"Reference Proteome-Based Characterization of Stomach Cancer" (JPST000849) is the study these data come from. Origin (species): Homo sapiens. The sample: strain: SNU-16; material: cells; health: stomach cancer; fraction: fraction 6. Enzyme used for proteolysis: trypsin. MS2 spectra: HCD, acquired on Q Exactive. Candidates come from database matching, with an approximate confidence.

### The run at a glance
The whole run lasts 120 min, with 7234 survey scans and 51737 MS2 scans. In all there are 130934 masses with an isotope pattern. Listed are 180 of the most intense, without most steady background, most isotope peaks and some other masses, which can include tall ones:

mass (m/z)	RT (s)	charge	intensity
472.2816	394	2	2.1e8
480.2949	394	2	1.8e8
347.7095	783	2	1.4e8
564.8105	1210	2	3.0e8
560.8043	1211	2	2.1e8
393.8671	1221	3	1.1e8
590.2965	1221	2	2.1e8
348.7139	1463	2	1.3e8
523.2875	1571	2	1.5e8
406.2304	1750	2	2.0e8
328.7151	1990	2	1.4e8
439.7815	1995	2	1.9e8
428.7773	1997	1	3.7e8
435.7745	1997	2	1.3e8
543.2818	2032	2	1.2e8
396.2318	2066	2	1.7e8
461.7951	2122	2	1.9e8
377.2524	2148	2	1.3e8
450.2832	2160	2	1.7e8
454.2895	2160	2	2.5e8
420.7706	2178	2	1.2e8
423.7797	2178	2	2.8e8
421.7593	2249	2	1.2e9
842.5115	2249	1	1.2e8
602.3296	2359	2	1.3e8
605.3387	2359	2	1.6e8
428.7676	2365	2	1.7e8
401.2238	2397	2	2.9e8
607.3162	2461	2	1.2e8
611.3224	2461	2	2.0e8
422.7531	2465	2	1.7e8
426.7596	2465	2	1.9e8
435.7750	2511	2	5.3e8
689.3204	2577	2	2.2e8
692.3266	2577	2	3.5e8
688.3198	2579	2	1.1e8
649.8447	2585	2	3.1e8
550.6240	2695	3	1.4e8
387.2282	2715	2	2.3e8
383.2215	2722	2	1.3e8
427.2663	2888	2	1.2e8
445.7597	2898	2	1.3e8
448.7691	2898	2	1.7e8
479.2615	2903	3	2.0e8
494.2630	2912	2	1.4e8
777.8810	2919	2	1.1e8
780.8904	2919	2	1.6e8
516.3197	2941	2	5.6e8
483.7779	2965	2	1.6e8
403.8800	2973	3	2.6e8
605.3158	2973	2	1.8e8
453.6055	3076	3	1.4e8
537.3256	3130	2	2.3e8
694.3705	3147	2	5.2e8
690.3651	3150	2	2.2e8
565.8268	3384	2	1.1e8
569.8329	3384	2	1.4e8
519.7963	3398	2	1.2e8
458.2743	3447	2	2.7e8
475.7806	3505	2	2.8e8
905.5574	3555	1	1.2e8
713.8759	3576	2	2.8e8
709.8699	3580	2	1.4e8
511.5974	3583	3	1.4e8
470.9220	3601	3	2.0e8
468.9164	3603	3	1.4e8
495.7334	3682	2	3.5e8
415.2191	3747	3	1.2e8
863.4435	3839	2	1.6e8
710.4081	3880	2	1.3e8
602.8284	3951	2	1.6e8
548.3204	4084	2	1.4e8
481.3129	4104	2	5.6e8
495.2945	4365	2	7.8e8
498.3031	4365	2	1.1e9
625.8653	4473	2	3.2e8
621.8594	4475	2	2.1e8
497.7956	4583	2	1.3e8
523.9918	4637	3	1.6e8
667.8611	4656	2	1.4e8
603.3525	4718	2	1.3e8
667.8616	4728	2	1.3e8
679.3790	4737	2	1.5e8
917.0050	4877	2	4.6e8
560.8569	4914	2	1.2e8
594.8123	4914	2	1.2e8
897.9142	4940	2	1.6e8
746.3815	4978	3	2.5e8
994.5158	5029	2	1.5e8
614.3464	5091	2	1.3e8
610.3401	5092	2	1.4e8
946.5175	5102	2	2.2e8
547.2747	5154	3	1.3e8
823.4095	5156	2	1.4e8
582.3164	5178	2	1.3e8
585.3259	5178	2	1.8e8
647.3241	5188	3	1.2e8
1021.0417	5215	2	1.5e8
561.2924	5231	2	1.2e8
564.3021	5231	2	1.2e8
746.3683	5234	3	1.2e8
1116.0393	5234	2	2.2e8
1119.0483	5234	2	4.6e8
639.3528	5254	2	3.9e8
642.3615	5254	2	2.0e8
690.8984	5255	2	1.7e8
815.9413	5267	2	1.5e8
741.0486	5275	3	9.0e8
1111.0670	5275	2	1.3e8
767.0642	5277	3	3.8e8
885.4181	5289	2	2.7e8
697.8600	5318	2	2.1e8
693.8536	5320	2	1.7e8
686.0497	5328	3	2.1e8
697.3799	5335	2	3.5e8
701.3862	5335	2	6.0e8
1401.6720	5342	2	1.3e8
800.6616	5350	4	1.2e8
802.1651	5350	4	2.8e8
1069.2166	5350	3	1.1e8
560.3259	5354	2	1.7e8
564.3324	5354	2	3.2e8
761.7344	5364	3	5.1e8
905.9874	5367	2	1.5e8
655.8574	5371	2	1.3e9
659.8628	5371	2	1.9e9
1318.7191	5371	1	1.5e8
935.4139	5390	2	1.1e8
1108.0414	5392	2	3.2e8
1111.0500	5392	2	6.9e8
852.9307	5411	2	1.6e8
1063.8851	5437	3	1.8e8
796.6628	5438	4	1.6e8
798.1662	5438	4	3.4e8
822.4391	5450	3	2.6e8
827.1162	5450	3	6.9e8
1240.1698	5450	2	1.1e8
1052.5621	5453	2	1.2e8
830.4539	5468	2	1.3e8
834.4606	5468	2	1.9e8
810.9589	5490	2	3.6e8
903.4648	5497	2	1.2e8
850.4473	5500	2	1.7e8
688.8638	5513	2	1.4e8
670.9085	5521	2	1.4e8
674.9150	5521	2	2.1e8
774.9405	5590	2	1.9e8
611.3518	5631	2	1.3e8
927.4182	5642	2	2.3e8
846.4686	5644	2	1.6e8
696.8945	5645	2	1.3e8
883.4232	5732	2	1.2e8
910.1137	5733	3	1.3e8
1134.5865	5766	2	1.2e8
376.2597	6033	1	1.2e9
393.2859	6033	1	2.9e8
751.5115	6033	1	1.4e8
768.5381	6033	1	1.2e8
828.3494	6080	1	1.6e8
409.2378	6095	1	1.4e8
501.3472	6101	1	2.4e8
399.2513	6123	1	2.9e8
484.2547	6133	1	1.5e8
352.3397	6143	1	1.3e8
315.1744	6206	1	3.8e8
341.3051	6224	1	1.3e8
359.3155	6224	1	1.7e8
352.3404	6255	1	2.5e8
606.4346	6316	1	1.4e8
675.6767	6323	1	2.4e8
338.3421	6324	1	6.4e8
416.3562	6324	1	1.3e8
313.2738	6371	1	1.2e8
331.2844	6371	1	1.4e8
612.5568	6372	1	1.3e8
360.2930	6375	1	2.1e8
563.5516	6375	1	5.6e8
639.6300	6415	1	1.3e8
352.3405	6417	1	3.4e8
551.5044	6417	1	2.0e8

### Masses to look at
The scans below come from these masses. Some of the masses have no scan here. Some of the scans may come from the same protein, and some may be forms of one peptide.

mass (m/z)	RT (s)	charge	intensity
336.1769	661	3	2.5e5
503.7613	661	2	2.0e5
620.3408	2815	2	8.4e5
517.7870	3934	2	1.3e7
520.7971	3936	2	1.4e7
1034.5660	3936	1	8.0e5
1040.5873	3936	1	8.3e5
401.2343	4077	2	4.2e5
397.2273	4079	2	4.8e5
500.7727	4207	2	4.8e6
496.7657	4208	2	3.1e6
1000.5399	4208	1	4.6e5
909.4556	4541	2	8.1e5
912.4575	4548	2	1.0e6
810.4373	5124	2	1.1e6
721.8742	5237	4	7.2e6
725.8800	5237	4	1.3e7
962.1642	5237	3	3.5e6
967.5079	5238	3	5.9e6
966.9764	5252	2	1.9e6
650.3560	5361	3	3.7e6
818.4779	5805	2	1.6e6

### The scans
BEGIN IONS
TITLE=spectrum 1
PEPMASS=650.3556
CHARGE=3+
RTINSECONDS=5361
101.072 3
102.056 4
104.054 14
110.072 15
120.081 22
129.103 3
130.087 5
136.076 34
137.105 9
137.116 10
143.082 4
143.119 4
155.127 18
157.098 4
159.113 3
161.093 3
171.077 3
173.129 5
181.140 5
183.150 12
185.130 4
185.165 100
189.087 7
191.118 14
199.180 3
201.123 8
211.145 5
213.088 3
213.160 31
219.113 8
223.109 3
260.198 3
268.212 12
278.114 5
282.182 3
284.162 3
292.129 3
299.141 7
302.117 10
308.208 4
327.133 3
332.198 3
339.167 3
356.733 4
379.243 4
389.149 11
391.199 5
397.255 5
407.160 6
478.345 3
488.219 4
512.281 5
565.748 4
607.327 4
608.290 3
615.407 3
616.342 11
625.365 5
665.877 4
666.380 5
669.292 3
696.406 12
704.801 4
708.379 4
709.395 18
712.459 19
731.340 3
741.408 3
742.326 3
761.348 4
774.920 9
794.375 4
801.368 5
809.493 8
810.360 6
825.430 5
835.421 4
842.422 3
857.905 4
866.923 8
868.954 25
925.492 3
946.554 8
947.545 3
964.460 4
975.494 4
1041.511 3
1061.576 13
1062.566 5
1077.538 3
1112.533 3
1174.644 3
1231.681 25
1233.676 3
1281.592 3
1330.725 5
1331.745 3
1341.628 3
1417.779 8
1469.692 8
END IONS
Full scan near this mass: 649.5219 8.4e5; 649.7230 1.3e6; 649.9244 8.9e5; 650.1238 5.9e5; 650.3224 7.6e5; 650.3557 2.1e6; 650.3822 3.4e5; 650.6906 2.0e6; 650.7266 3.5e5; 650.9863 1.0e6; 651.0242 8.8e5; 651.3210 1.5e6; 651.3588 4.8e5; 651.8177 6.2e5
Best candidate: VISTMSVGIDHLALDEIK[+8.0142] (0.99)
Marked peaks:
ion	m/z
imm. E	102.056
imm. M	104.054
imm. H	110.072
internal VG-CO	129.103
y1-H2O	137.116
y1	155.127
internal VG	157.098
internal ST-CO	161.093
internal ST-H2O	171.077
internal IS-CO	173.129
internal LA	185.130
a2	185.165
internal ST	189.087
internal IS	201.123
b2	213.160
y2	268.212
b3-H2O	282.182
y3-H2O	379.243
y3	397.255
internal STMS	407.160
y4	512.281
y11 2+	616.342
y5	625.365
y12 2+	665.877
y12 2+ isotope	666.380
y6	696.406
y13 2+	709.395
y14 2+	774.920
y7	809.493
y15 2+	825.430
y16 2+	868.954
y17 2+	925.492
y8	946.554
y9	1061.576
y10	1174.644
y11	1231.681
y13	1417.779

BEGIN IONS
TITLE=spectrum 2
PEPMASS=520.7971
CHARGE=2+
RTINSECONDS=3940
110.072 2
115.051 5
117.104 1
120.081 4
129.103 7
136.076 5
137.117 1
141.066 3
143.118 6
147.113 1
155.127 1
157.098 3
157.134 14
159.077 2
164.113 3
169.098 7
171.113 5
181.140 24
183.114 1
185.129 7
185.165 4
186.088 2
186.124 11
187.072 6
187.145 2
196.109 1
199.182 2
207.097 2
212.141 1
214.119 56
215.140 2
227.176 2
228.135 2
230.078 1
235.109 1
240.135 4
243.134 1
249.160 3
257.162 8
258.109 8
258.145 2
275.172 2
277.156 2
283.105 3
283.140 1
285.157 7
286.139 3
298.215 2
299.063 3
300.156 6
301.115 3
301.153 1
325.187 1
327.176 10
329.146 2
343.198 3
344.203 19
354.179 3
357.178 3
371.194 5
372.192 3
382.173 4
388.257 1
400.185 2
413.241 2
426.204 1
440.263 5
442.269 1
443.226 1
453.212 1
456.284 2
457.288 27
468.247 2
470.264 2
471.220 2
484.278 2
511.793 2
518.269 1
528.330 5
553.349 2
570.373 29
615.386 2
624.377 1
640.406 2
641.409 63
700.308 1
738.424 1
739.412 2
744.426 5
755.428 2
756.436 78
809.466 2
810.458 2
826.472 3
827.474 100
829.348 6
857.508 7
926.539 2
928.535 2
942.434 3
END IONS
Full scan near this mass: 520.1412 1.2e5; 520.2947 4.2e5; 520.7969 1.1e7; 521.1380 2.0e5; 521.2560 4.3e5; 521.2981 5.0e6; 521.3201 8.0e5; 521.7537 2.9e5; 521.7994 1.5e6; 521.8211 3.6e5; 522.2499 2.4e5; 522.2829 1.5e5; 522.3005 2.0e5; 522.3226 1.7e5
Best candidate: GGVADALLYR[+6.0201] (0.99)
Marked peaks:
ion	m/z
b2	115.051
internal GV-CO	129.103
imm. Y	136.076
internal VA-CO	143.118
internal GV	157.098
internal AL-CO	157.134
internal AD-CO	159.077
y1-NH3	164.113
internal VA	171.113
y1	181.140
internal AL	185.129
a3	186.124
internal AD	187.072
b3-H2O	196.109
internal LL-CO	199.182
b3	214.119
internal LL	227.176
internal GVA	228.135
internal LY-CO	249.160
a4	257.162
internal ADA	258.109
internal LY	277.156
b4	285.157
internal VAD	286.139
internal ALL	298.215
internal DAL	300.156
y2-NH3	327.176
y2	344.203
internal VADA	357.178
internal ADAL	371.194
b5-H2O	382.173
b5	400.185
internal DALL	413.241
y3-NH3	440.263
a6	443.226
b6-H2O	453.212
y3	457.288
b6	471.220
p-H2O 2+	511.793
y4-NH3	553.349
y4	570.373
y5-NH3	624.377
y5	641.409
y6-H2O	738.424
y6-NH3	739.412
y6	756.436
y7-H2O	809.466
y7	827.474
y8	926.539

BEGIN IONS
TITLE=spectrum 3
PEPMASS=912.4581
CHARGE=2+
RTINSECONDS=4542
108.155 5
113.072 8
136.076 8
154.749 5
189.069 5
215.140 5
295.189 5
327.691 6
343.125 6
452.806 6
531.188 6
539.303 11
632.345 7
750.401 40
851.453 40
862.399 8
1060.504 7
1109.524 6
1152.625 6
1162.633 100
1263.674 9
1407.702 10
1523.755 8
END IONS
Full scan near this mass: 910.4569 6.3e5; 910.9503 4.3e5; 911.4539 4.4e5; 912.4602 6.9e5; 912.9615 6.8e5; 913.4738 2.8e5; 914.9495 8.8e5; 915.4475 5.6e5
Best candidate: GMIDGSTPTITPNPNFR[+6.0201] (0.90)
Marked peaks:
ion	m/z
b2	189.069
internal TI	215.140
y4	539.303
y11 2+	632.345
y6	750.401
y7	851.453
y10	1162.633
y11	1263.674

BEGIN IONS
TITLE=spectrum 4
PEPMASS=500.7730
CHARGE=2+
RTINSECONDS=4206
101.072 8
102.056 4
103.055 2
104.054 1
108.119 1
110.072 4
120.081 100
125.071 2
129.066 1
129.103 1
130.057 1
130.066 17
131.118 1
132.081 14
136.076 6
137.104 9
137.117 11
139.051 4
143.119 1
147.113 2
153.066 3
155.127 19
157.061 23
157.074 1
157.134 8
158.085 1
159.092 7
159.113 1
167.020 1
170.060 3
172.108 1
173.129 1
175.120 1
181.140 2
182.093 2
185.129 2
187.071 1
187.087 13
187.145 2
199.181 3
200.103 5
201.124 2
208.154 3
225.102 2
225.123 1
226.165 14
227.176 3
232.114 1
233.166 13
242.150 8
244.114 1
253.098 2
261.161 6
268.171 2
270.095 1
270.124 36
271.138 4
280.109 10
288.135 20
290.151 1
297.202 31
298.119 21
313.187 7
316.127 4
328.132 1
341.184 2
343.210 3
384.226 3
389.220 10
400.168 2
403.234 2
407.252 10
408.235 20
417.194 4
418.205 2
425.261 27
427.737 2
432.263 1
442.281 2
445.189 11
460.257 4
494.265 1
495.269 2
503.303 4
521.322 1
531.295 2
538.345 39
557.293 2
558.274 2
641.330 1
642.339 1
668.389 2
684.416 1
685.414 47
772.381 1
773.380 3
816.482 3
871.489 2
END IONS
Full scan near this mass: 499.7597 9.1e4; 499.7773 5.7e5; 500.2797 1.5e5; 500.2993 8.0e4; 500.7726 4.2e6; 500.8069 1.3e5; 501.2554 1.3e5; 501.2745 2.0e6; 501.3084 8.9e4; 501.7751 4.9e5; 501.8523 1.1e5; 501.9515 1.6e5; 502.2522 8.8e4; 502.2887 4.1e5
Best candidate: EWFLQAAK[+8.0142] (0.99)
Marked peaks:
ion	m/z
imm. Q	101.072
a1	102.056
imm. F	120.081
y1-H2O	137.117
y1	155.127
imm. W	159.092
internal QA-CO	172.108
internal QA	200.103
y2-H2O	208.154
y2	226.165
internal LQ	242.150
y5-NH3 2+	261.161
internal QAA	271.138
a2	288.135
y3	297.202
b2-H2O	298.119
internal LQA	313.187
b2	316.127
y6 2+	343.210
internal LQAA	384.226
internal FLQ	389.220
y4-H2O	407.252
y4-NH3	408.235
y4	425.261
y7-NH3 2+	427.737
b3-H2O	445.189
internal FLQA	460.257
y5-NH3	521.322
y5	538.345
b4-H2O	558.274
y6-NH3	668.389
y6	685.414
y7	871.489

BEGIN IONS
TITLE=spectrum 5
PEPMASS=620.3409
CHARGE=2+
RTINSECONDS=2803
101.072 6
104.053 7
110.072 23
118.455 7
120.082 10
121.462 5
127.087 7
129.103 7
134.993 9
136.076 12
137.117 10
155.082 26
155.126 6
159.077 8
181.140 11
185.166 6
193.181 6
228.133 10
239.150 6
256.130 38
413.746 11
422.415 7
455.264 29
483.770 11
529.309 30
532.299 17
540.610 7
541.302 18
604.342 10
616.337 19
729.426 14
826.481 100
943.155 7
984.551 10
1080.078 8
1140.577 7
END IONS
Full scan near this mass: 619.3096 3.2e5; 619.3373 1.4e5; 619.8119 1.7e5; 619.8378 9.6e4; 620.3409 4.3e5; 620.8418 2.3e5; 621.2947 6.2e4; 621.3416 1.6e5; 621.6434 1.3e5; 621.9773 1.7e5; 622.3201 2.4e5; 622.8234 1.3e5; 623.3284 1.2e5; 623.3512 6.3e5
Best candidate: ASPGTPLSPGSLR (0.99)
Marked peaks:
ion	m/z
internal PG-CO	127.087
internal PG	155.082
b2	159.077
a3	228.133
b3	256.130
y8 2+	413.746
y9-H2O 2+	455.264
y10-H2O 2+	483.770
y5	529.309
y11-H2O 2+	532.299
y11 2+	541.302
y6	616.337
y7	729.426
y8	826.481
y10	984.551

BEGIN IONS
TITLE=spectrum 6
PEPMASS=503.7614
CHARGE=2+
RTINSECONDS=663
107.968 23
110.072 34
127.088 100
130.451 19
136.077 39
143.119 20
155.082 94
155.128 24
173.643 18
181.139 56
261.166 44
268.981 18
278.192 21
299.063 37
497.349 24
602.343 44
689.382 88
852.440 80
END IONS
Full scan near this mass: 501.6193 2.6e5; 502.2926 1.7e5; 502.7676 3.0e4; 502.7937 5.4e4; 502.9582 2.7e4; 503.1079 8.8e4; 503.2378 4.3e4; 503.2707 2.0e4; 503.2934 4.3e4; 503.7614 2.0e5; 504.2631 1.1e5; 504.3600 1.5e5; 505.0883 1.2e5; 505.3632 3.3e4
Best candidate: GPYSVQGHR[+6.0201] (0.98)
Marked peaks:
ion	m/z
imm. H	110.072
a2	127.088
imm. Y	136.077
b2	155.082
y1	181.139
y5	602.343
y6	689.382
y7	852.440

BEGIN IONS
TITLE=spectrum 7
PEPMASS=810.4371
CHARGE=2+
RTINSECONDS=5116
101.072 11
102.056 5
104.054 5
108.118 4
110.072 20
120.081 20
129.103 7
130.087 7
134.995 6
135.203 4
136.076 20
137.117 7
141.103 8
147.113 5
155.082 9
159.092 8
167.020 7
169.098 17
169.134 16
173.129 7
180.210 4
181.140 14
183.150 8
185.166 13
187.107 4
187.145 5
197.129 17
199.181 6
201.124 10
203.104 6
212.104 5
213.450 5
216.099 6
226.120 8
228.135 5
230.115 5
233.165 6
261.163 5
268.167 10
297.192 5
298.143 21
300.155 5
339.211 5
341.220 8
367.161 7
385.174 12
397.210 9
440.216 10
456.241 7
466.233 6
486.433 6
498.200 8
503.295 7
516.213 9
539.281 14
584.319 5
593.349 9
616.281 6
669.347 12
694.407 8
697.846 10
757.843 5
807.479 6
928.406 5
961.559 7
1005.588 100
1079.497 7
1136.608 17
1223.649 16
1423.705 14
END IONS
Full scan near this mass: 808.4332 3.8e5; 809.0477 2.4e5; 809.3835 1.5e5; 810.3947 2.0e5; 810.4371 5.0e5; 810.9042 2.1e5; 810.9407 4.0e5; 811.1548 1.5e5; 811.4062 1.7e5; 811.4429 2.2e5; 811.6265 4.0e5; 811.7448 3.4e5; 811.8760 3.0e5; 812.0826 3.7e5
Best candidate: VPAESMPTLTPAFPR[+6.0201] (0.99)
Marked peaks:
ion	m/z
imm. E	102.056
imm. M	104.054
imm. F	120.081
a2	169.134
y1	181.140
b2	197.129
y2-NH3	261.163
b3	268.167
internal PAE	298.143
internal PAES	385.174
b4	397.210
b5-H2O	466.233
y9 2+	503.295
internal PAESM	516.213
y5	593.349
y6	694.407
y7	807.479
y9	1005.588
y10	1136.608
y11	1223.649

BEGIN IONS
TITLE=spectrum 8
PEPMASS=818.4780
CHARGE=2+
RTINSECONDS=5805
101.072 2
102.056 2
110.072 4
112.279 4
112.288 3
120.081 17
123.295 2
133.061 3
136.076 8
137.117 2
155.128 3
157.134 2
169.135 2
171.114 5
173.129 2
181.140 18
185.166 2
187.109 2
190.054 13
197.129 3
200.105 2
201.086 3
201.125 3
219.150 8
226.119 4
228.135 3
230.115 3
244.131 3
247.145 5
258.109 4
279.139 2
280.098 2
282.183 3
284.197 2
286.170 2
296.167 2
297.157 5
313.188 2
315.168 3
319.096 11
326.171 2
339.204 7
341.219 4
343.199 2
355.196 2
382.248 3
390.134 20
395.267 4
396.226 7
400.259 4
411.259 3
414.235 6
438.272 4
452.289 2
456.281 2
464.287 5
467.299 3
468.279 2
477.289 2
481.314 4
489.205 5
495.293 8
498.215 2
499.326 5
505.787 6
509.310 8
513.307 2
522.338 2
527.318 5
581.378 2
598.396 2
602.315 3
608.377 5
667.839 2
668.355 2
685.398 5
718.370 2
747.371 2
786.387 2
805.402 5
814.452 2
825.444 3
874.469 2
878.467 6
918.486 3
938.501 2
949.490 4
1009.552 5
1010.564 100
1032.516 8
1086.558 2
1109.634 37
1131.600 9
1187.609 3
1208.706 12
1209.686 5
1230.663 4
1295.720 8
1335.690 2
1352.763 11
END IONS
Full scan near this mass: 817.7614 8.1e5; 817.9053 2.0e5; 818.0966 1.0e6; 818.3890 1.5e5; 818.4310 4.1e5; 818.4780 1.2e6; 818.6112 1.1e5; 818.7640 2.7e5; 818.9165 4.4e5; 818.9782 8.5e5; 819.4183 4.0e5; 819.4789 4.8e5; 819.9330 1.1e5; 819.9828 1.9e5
Best candidate: LGLGSVVPVEYLLDR[+6.0201] (0.99)
Marked peaks:
ion	m/z
imm. E	102.056
imm. Y	136.076
internal VP-CO	169.135
b2	171.114
y1	181.140
internal SV	187.109
internal VP	197.129
internal GSV-H2O	226.119
internal GLG	228.135
internal GSV	244.131
y2-NH3	279.139
b3	284.197
y2	296.167
internal GLGS	315.168
internal PVE	326.171
b4	341.219
internal GSVV	343.199
internal VVPV	395.267
a6	499.326
y8 2+	505.787
b6-H2O	509.310
y4	522.338
b6	527.318
b7-H2O	608.377
y5	685.398
y6	814.452
y8	1010.564
y9	1109.634
y10	1208.706
b12-H2O	1209.686
y11	1295.720
y12	1352.763

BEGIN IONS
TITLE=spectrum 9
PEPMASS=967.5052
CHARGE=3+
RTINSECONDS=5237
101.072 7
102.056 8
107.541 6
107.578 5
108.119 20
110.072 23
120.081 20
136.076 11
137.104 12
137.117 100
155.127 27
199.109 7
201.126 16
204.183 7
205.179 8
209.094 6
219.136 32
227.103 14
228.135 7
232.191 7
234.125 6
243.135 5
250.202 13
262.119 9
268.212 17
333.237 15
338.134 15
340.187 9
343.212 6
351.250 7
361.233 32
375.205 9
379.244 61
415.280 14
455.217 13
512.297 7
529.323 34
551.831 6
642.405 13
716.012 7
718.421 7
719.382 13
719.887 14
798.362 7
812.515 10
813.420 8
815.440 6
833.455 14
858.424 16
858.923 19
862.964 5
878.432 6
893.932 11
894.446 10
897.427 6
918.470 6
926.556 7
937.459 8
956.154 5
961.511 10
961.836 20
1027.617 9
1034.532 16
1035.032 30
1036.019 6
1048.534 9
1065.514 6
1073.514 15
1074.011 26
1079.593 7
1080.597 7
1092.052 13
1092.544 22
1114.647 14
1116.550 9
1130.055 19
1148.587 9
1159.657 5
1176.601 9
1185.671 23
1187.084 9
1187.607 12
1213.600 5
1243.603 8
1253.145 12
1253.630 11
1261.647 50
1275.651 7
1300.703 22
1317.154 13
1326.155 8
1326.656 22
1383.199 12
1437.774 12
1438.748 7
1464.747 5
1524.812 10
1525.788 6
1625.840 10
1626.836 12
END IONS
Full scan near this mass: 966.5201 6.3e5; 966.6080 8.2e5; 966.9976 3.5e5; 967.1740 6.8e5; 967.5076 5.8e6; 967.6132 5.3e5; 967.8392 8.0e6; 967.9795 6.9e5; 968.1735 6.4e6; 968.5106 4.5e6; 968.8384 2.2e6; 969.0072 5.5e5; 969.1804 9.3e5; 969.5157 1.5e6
Best candidate: K[+8.0142]IEPELDGSAQVTSHDASTNGLINFIK[+8.0142] (0.99)
Marked peaks:
ion	m/z
imm. Q	101.072
imm. E	102.056
imm. H	110.072
imm. F	120.081
y1-H2O	137.117
y1	155.127
internal EP-CO	199.109
internal VT	201.126
internal EP-H2O	209.094
internal EP	227.103
internal QV	228.135
b2-H2O	232.191
internal NF-CO	234.125
internal IE	243.135
b2	250.202
internal NF	262.119
y2	268.212
internal IEP	340.187
a3	351.250
b3-H2O	361.233
internal INF	375.205
b3	379.244
y3	415.280
internal PELD	455.217
y4-NH3	512.297
y4	529.323
y5	642.405
b6	718.421
y13 2+	719.382
y13 2+ isotope	719.887
y7	812.515
y15 2+	813.420
b7-H2O	815.440
b7	833.455
b16 2+	858.424
b16 2+ isotope	858.923
y16 2+	862.964
b17 2+	893.932
y17-NH3 2+	918.470
y8	926.556
b18 2+	937.459
p-H2O 3+	961.511
p-NH3 3+	961.836
y9	1027.617
y20 2+	1034.532
y20 2+ isotope	1035.032
b10	1048.534
b21 2+	1073.514
b21 2+ isotope	1074.011
y21 2+	1092.052
y21 2+ isotope	1092.544
y10	1114.647
b22 2+	1130.055
y22 2+	1148.587
b11	1176.601
y11	1185.671
b24 2+	1243.603
y24-NH3 2+	1253.145
y24 2+	1261.647
b12	1275.651
y12	1300.703
b25 2+	1317.154
y25 2+	1326.155
y25 2+ isotope	1326.656
y13	1437.774
y14	1524.812
y15	1625.840
y15 isotope	1626.836

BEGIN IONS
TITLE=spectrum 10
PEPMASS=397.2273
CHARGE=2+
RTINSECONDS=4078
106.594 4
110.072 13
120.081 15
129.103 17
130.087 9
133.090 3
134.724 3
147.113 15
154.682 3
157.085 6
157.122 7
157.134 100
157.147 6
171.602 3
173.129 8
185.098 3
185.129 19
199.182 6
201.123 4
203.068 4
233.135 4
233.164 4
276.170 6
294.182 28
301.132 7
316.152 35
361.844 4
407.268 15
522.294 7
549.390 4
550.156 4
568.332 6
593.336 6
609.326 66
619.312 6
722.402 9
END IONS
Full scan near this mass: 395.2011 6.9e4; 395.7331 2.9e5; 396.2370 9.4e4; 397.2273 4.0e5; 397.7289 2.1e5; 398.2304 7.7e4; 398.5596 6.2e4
Best candidate: ALSDLFK (0.99)
Marked peaks:
ion	m/z
imm. F	120.081
y1-H2O	129.103
y1-NH3	130.087
y1	147.113
a2	157.134
internal LS-CO	173.129
b2	185.129
internal LS	201.123
internal SD	203.068
y2-H2O	276.170
y2	294.182
internal LSD	316.152
y3	407.268
y4	522.294
y5	609.326

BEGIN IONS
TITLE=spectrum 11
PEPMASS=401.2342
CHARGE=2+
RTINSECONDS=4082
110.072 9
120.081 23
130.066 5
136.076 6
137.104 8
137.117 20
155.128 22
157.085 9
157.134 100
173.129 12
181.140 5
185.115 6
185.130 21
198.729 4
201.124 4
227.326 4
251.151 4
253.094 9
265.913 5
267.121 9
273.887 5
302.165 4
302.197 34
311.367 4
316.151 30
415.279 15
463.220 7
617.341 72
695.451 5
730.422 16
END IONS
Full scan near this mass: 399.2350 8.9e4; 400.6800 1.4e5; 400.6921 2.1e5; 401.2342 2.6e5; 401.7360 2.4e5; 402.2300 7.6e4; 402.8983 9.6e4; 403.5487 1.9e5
Compared with scan 10, this peptide measures about 8.01 Da heavier. The peaks in common include scan 10's b2. Shifted by that mass: scan 10's y1 to 155.128, y2 to 302.197, y3 to 415.279, y5 to 617.341.
Best candidate: ALSDLFK[+8.0142] (0.99)
Marked peaks:
ion	m/z
imm. F	120.081
y1-H2O	137.117
y1	155.128
a2	157.134
internal LS-CO	173.129
b2	185.130
internal LS	201.124
y2	302.197
internal LSD	316.151
y3	415.279
internal SDLF	463.220
y5	617.341
y6	730.422

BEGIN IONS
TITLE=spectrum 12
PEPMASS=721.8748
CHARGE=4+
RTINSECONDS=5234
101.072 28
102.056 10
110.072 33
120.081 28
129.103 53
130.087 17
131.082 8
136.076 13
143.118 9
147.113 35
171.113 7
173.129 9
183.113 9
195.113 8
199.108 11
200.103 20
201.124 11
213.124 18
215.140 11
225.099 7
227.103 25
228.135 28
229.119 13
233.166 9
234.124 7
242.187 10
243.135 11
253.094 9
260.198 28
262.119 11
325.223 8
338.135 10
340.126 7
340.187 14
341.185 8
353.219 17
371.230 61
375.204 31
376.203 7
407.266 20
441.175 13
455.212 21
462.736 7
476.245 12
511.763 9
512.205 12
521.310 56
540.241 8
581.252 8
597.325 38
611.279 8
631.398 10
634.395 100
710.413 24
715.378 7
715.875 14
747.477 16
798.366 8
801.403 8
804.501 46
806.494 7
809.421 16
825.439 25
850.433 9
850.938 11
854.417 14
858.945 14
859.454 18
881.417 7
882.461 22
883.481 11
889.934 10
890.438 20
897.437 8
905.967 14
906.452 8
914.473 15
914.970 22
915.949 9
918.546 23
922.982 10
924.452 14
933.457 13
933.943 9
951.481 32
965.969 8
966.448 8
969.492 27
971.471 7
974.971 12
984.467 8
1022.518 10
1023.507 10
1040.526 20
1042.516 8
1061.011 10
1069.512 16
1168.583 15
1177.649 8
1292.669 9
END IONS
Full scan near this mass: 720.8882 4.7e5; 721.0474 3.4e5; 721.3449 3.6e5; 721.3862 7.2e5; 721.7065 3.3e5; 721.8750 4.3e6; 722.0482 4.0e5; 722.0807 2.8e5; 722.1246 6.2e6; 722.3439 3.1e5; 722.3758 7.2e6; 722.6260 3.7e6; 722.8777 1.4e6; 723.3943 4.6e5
Best candidate: KIEPELDGSAQVTSHDASTNGLINFIK (0.99)
Marked peaks:
ion	m/z
imm. Q	101.072
imm. E	102.056
imm. H	110.072
imm. F	120.081
y1-H2O	129.103
y1-NH3	130.087
internal GL-CO	143.118
y1	147.113
internal GL	171.113
internal VT-CO	173.129
internal VT-H2O	183.113
internal EP-CO	199.108
internal AQ	200.103
internal VT	201.124
internal IE-CO	215.140
internal SH	225.099
internal EP	227.103
internal QV	228.135
internal LD	229.119
internal NF-CO	234.124
b2	242.187
internal IE	243.135
internal HD	253.094
y2	260.198
internal NF	262.119
internal SHD	340.126
internal IEP	340.187
b3-H2O	353.219
b3	371.230
internal INF	375.204
y3	407.266
internal TSHD	441.175
internal PELD	455.212
b9-H2O 2+	476.245
b10-H2O 2+	511.763
y4	521.310
b5	597.325
y5	634.395
b6	710.413
y13 2+	715.378
y6	747.477
y7	804.501
y15 2+	809.421
b7	825.439
y16-NH3 2+	850.433
y16-NH3 2+ isotope	850.938
b16 2+	854.417
y16 2+	858.945
b17-NH3 2+	881.417
b8	882.461
b17 2+	889.934
b17 2+ isotope	890.438
y17-NH3 2+	914.473
y17-NH3 2+ isotope	914.970
y8	918.546
y17 2+	922.982
b18-H2O 2+	924.452
b18 2+	933.457
b9-H2O	951.481
b9	969.492
b19-H2O 2+	974.971
b10-H2O	1022.518
b10-NH3	1023.507
b10	1040.526
b21 2+	1069.512
b11	1168.583

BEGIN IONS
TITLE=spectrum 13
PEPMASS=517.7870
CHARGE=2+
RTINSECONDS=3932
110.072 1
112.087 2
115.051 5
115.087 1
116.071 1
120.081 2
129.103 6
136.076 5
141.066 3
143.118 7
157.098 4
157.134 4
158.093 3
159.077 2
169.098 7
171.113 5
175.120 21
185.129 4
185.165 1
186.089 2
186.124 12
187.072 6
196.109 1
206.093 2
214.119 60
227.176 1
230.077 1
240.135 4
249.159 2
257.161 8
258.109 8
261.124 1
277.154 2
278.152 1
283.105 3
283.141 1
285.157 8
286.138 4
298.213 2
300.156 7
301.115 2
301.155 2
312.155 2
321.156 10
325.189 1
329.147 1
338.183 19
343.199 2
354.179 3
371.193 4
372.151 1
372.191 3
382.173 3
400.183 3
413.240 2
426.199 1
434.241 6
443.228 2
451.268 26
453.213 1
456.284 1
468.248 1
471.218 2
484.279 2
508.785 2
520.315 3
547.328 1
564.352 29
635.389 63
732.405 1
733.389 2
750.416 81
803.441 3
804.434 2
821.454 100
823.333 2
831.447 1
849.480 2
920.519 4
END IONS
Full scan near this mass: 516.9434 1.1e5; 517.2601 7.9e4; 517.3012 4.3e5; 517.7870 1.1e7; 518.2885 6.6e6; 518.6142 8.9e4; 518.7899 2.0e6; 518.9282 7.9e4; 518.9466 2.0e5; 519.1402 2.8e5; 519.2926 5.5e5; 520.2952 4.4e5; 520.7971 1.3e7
Against scan 2, this peptide measures about 6.02 Da lighter. Shared peaks include that scan's b2, b3, b4, b5 and b6. Moved by the same mass: scan 2's y1 to 175.120, y2 to 338.183, y3 to 451.268, y4 to 564.352, y5 to 635.389.
Best candidate: GGVADALLYR (0.99)
Marked peaks:
ion	m/z
imm. R-NH3	112.087
b2	115.051
internal GV-CO	129.103
imm. Y	136.076
internal VA-CO	143.118
internal GV	157.098
internal AL-CO	157.134
y1-NH3	158.093
internal AD-CO	159.077
internal VA	171.113
y1	175.120
internal AL	185.129
a3	186.124
internal AD	187.072
b3-H2O	196.109
b3	214.119
internal LL	227.176
internal LY-CO	249.159
a4	257.161
internal ADA	258.109
internal LY	277.154
b4	285.157
internal VAD	286.138
internal ALL	298.213
internal DAL	300.156
y2-NH3	321.156
y2	338.183
internal ADAL	371.193
a5	372.191
b5-H2O	382.173
b5	400.183
internal DALL	413.240
y3-NH3	434.241
a6	443.228
y3	451.268
b6-H2O	453.213
b6	471.218
p-H2O 2+	508.785
y4-NH3	547.328
y4	564.352
y5	635.389
y6-H2O	732.405
y6-NH3	733.389
y6	750.416
y7-H2O	803.441
y7-NH3	804.434
y7	821.454
y8	920.519

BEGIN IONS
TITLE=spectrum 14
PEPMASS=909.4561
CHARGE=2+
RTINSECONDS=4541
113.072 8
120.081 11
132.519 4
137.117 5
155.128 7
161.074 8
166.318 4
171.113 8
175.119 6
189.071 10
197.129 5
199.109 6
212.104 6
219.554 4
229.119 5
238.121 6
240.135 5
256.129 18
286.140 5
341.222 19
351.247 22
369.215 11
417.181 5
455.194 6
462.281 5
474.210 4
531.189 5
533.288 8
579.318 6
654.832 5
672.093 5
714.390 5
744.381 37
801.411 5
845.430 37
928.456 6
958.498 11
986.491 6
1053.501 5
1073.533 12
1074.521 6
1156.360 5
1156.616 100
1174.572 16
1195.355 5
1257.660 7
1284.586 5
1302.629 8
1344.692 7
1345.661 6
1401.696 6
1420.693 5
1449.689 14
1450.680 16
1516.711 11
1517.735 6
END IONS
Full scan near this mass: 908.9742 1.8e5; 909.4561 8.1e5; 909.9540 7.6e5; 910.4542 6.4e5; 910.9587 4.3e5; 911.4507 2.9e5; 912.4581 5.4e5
Relative to scan 3, this peptide measures about 6.00 Da lighter. Shared peaks include scan 3's b2. Shifted by that mass: scan 3's y4 to 533.288, y6 to 744.381, y7 to 845.430, y10 to 1156.616, y11 to 1257.660.
Best candidate: GMIDGSTPTITPNPNFR (0.90)
Marked peaks:
ion	m/z
imm. F	120.081
a2	161.074
internal TP-CO	171.113
y1	175.119
b2	189.071
internal TP	199.109
internal PN	212.104
internal ID	229.119
internal IDG	286.140
b4	417.181
b5	474.210
y4	533.288
y6	744.381
y7	845.430
y8	958.498
b11	1074.521
y10	1156.616
y11	1257.660
y12	1344.692
y13	1401.696
y14	1516.711

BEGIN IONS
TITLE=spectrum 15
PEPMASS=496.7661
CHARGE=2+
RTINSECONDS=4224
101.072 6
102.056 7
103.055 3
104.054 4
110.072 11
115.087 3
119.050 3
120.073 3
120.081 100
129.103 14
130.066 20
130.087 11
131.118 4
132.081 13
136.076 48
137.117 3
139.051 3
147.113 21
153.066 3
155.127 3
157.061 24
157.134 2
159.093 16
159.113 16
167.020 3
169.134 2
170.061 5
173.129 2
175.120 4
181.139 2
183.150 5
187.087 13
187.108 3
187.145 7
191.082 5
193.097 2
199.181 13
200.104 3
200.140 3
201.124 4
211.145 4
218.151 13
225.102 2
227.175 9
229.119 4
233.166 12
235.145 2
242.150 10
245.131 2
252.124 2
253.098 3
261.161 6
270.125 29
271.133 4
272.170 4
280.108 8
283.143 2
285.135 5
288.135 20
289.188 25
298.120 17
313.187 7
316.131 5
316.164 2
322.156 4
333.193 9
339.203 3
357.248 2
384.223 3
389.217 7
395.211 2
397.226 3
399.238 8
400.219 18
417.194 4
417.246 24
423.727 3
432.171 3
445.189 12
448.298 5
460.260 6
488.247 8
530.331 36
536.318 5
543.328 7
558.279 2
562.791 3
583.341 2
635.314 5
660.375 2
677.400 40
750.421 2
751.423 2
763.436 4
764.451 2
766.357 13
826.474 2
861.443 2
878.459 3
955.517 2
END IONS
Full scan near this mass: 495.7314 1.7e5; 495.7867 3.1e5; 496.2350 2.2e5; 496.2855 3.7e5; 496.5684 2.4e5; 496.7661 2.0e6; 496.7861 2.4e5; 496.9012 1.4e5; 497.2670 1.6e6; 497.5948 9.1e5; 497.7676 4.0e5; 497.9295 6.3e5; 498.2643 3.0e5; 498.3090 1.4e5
Compared with scan 4, this peptide measures about 8.01 Da lighter. Shared peaks include that scan's b2. Shifted by that mass: that scan's y1 to 147.113, y2 to 218.151, y3 to 289.188, y4 to 417.246, y5 to 530.331.
Best candidate: EWFLQAAK (0.99)
Marked peaks:
ion	m/z
imm. Q	101.072
a1	102.056
imm. F	120.081
y1-H2O	129.103
y1-NH3	130.087
y1	147.113
imm. W	159.093
internal QA	200.104
y2-H2O	200.140
y2-NH3	201.124
y2	218.151
internal FL-CO	233.166
internal LQ	242.150
internal FL	261.161
a2	288.135
y3	289.188
b2-H2O	298.120
internal LQA	313.187
b2	316.131
y6 2+	339.203
internal LQAA	384.223
internal FLQ	389.217
y4-H2O	399.238
y4-NH3	400.219
y4	417.246
y7-NH3 2+	423.727
b3-H2O	445.189
internal FLQA	460.260
p-NH3 2+	488.247
y5	530.331
y6-NH3	660.375
y6	677.400

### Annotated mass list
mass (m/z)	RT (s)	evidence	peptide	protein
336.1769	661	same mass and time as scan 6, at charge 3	GPYSVQGHR[+6.0201]	KDM3B
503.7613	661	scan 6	GPYSVQGHR[+6.0201]	KDM3B
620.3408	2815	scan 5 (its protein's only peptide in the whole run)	ASPGTPLSPGSLR	SLCO4A1 (rests on one peptide)
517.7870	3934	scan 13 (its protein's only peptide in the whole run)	GGVADALLYR	COX7A2 (rests on one peptide)
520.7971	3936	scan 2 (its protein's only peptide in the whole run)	GGVADALLYR[+6.0201]	COX7A2 (rests on one peptide)
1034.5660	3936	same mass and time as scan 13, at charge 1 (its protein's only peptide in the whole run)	GGVADALLYR	COX7A2 (rests on one peptide)
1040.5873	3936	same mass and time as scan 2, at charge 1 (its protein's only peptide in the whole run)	GGVADALLYR[+6.0201]	COX7A2 (rests on one peptide)
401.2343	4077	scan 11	ALSDLFK[+8.0142]	MDN1
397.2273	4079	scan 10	ALSDLFK	MDN1
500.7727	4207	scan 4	EWFLQAAK[+8.0142]	GPI
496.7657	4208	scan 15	EWFLQAAK	GPI
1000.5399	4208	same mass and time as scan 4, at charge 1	EWFLQAAK[+8.0142]	GPI
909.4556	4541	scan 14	GMIDGSTPTITPNPNFR	MDN1
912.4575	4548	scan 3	GMIDGSTPTITPNPNFR[+6.0201]	MDN1
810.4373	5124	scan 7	VPAESMPTLTPAFPR[+6.0201]	KDM3B
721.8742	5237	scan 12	KIEPELDGSAQVTSHDASTNGLINFIK	GPI
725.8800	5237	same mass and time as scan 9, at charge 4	K[+8.0142]IEPELDGSAQVTSHDASTNGLINFIK[+8.0142]	GPI
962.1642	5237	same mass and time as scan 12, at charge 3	KIEPELDGSAQVTSHDASTNGLINFIK	GPI
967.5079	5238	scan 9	K[+8.0142]IEPELDGSAQVTSHDASTNGLINFIK[+8.0142]	GPI
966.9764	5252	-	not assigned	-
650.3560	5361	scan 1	VISTMSVGIDHLALDEIK[+8.0142]	GRHPR
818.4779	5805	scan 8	LGLGSVVPVEYLLDR[+6.0201]	KDM3B

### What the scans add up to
- Scans 3, 10, 11 and 14: 2 peptides of Midasin (MDN1, Q9NU22). These scans cover residues 2271-2287 and 4126-4132 of its 5596 residues.
- Scans 4, 9, 12 and 15: 2 peptides of Glucose-6-phosphate isomerase (GPI, P06744). These scans cover residues 227-234 and 524-550 of its 558 residues.
- Scans 6, 7 and 8: 3 peptides of Lysine-specific demethylase 3B (KDM3B, Q7LBC6). These scans cover residues 129-143, 194-202 and 593-607 of its 1761 residues.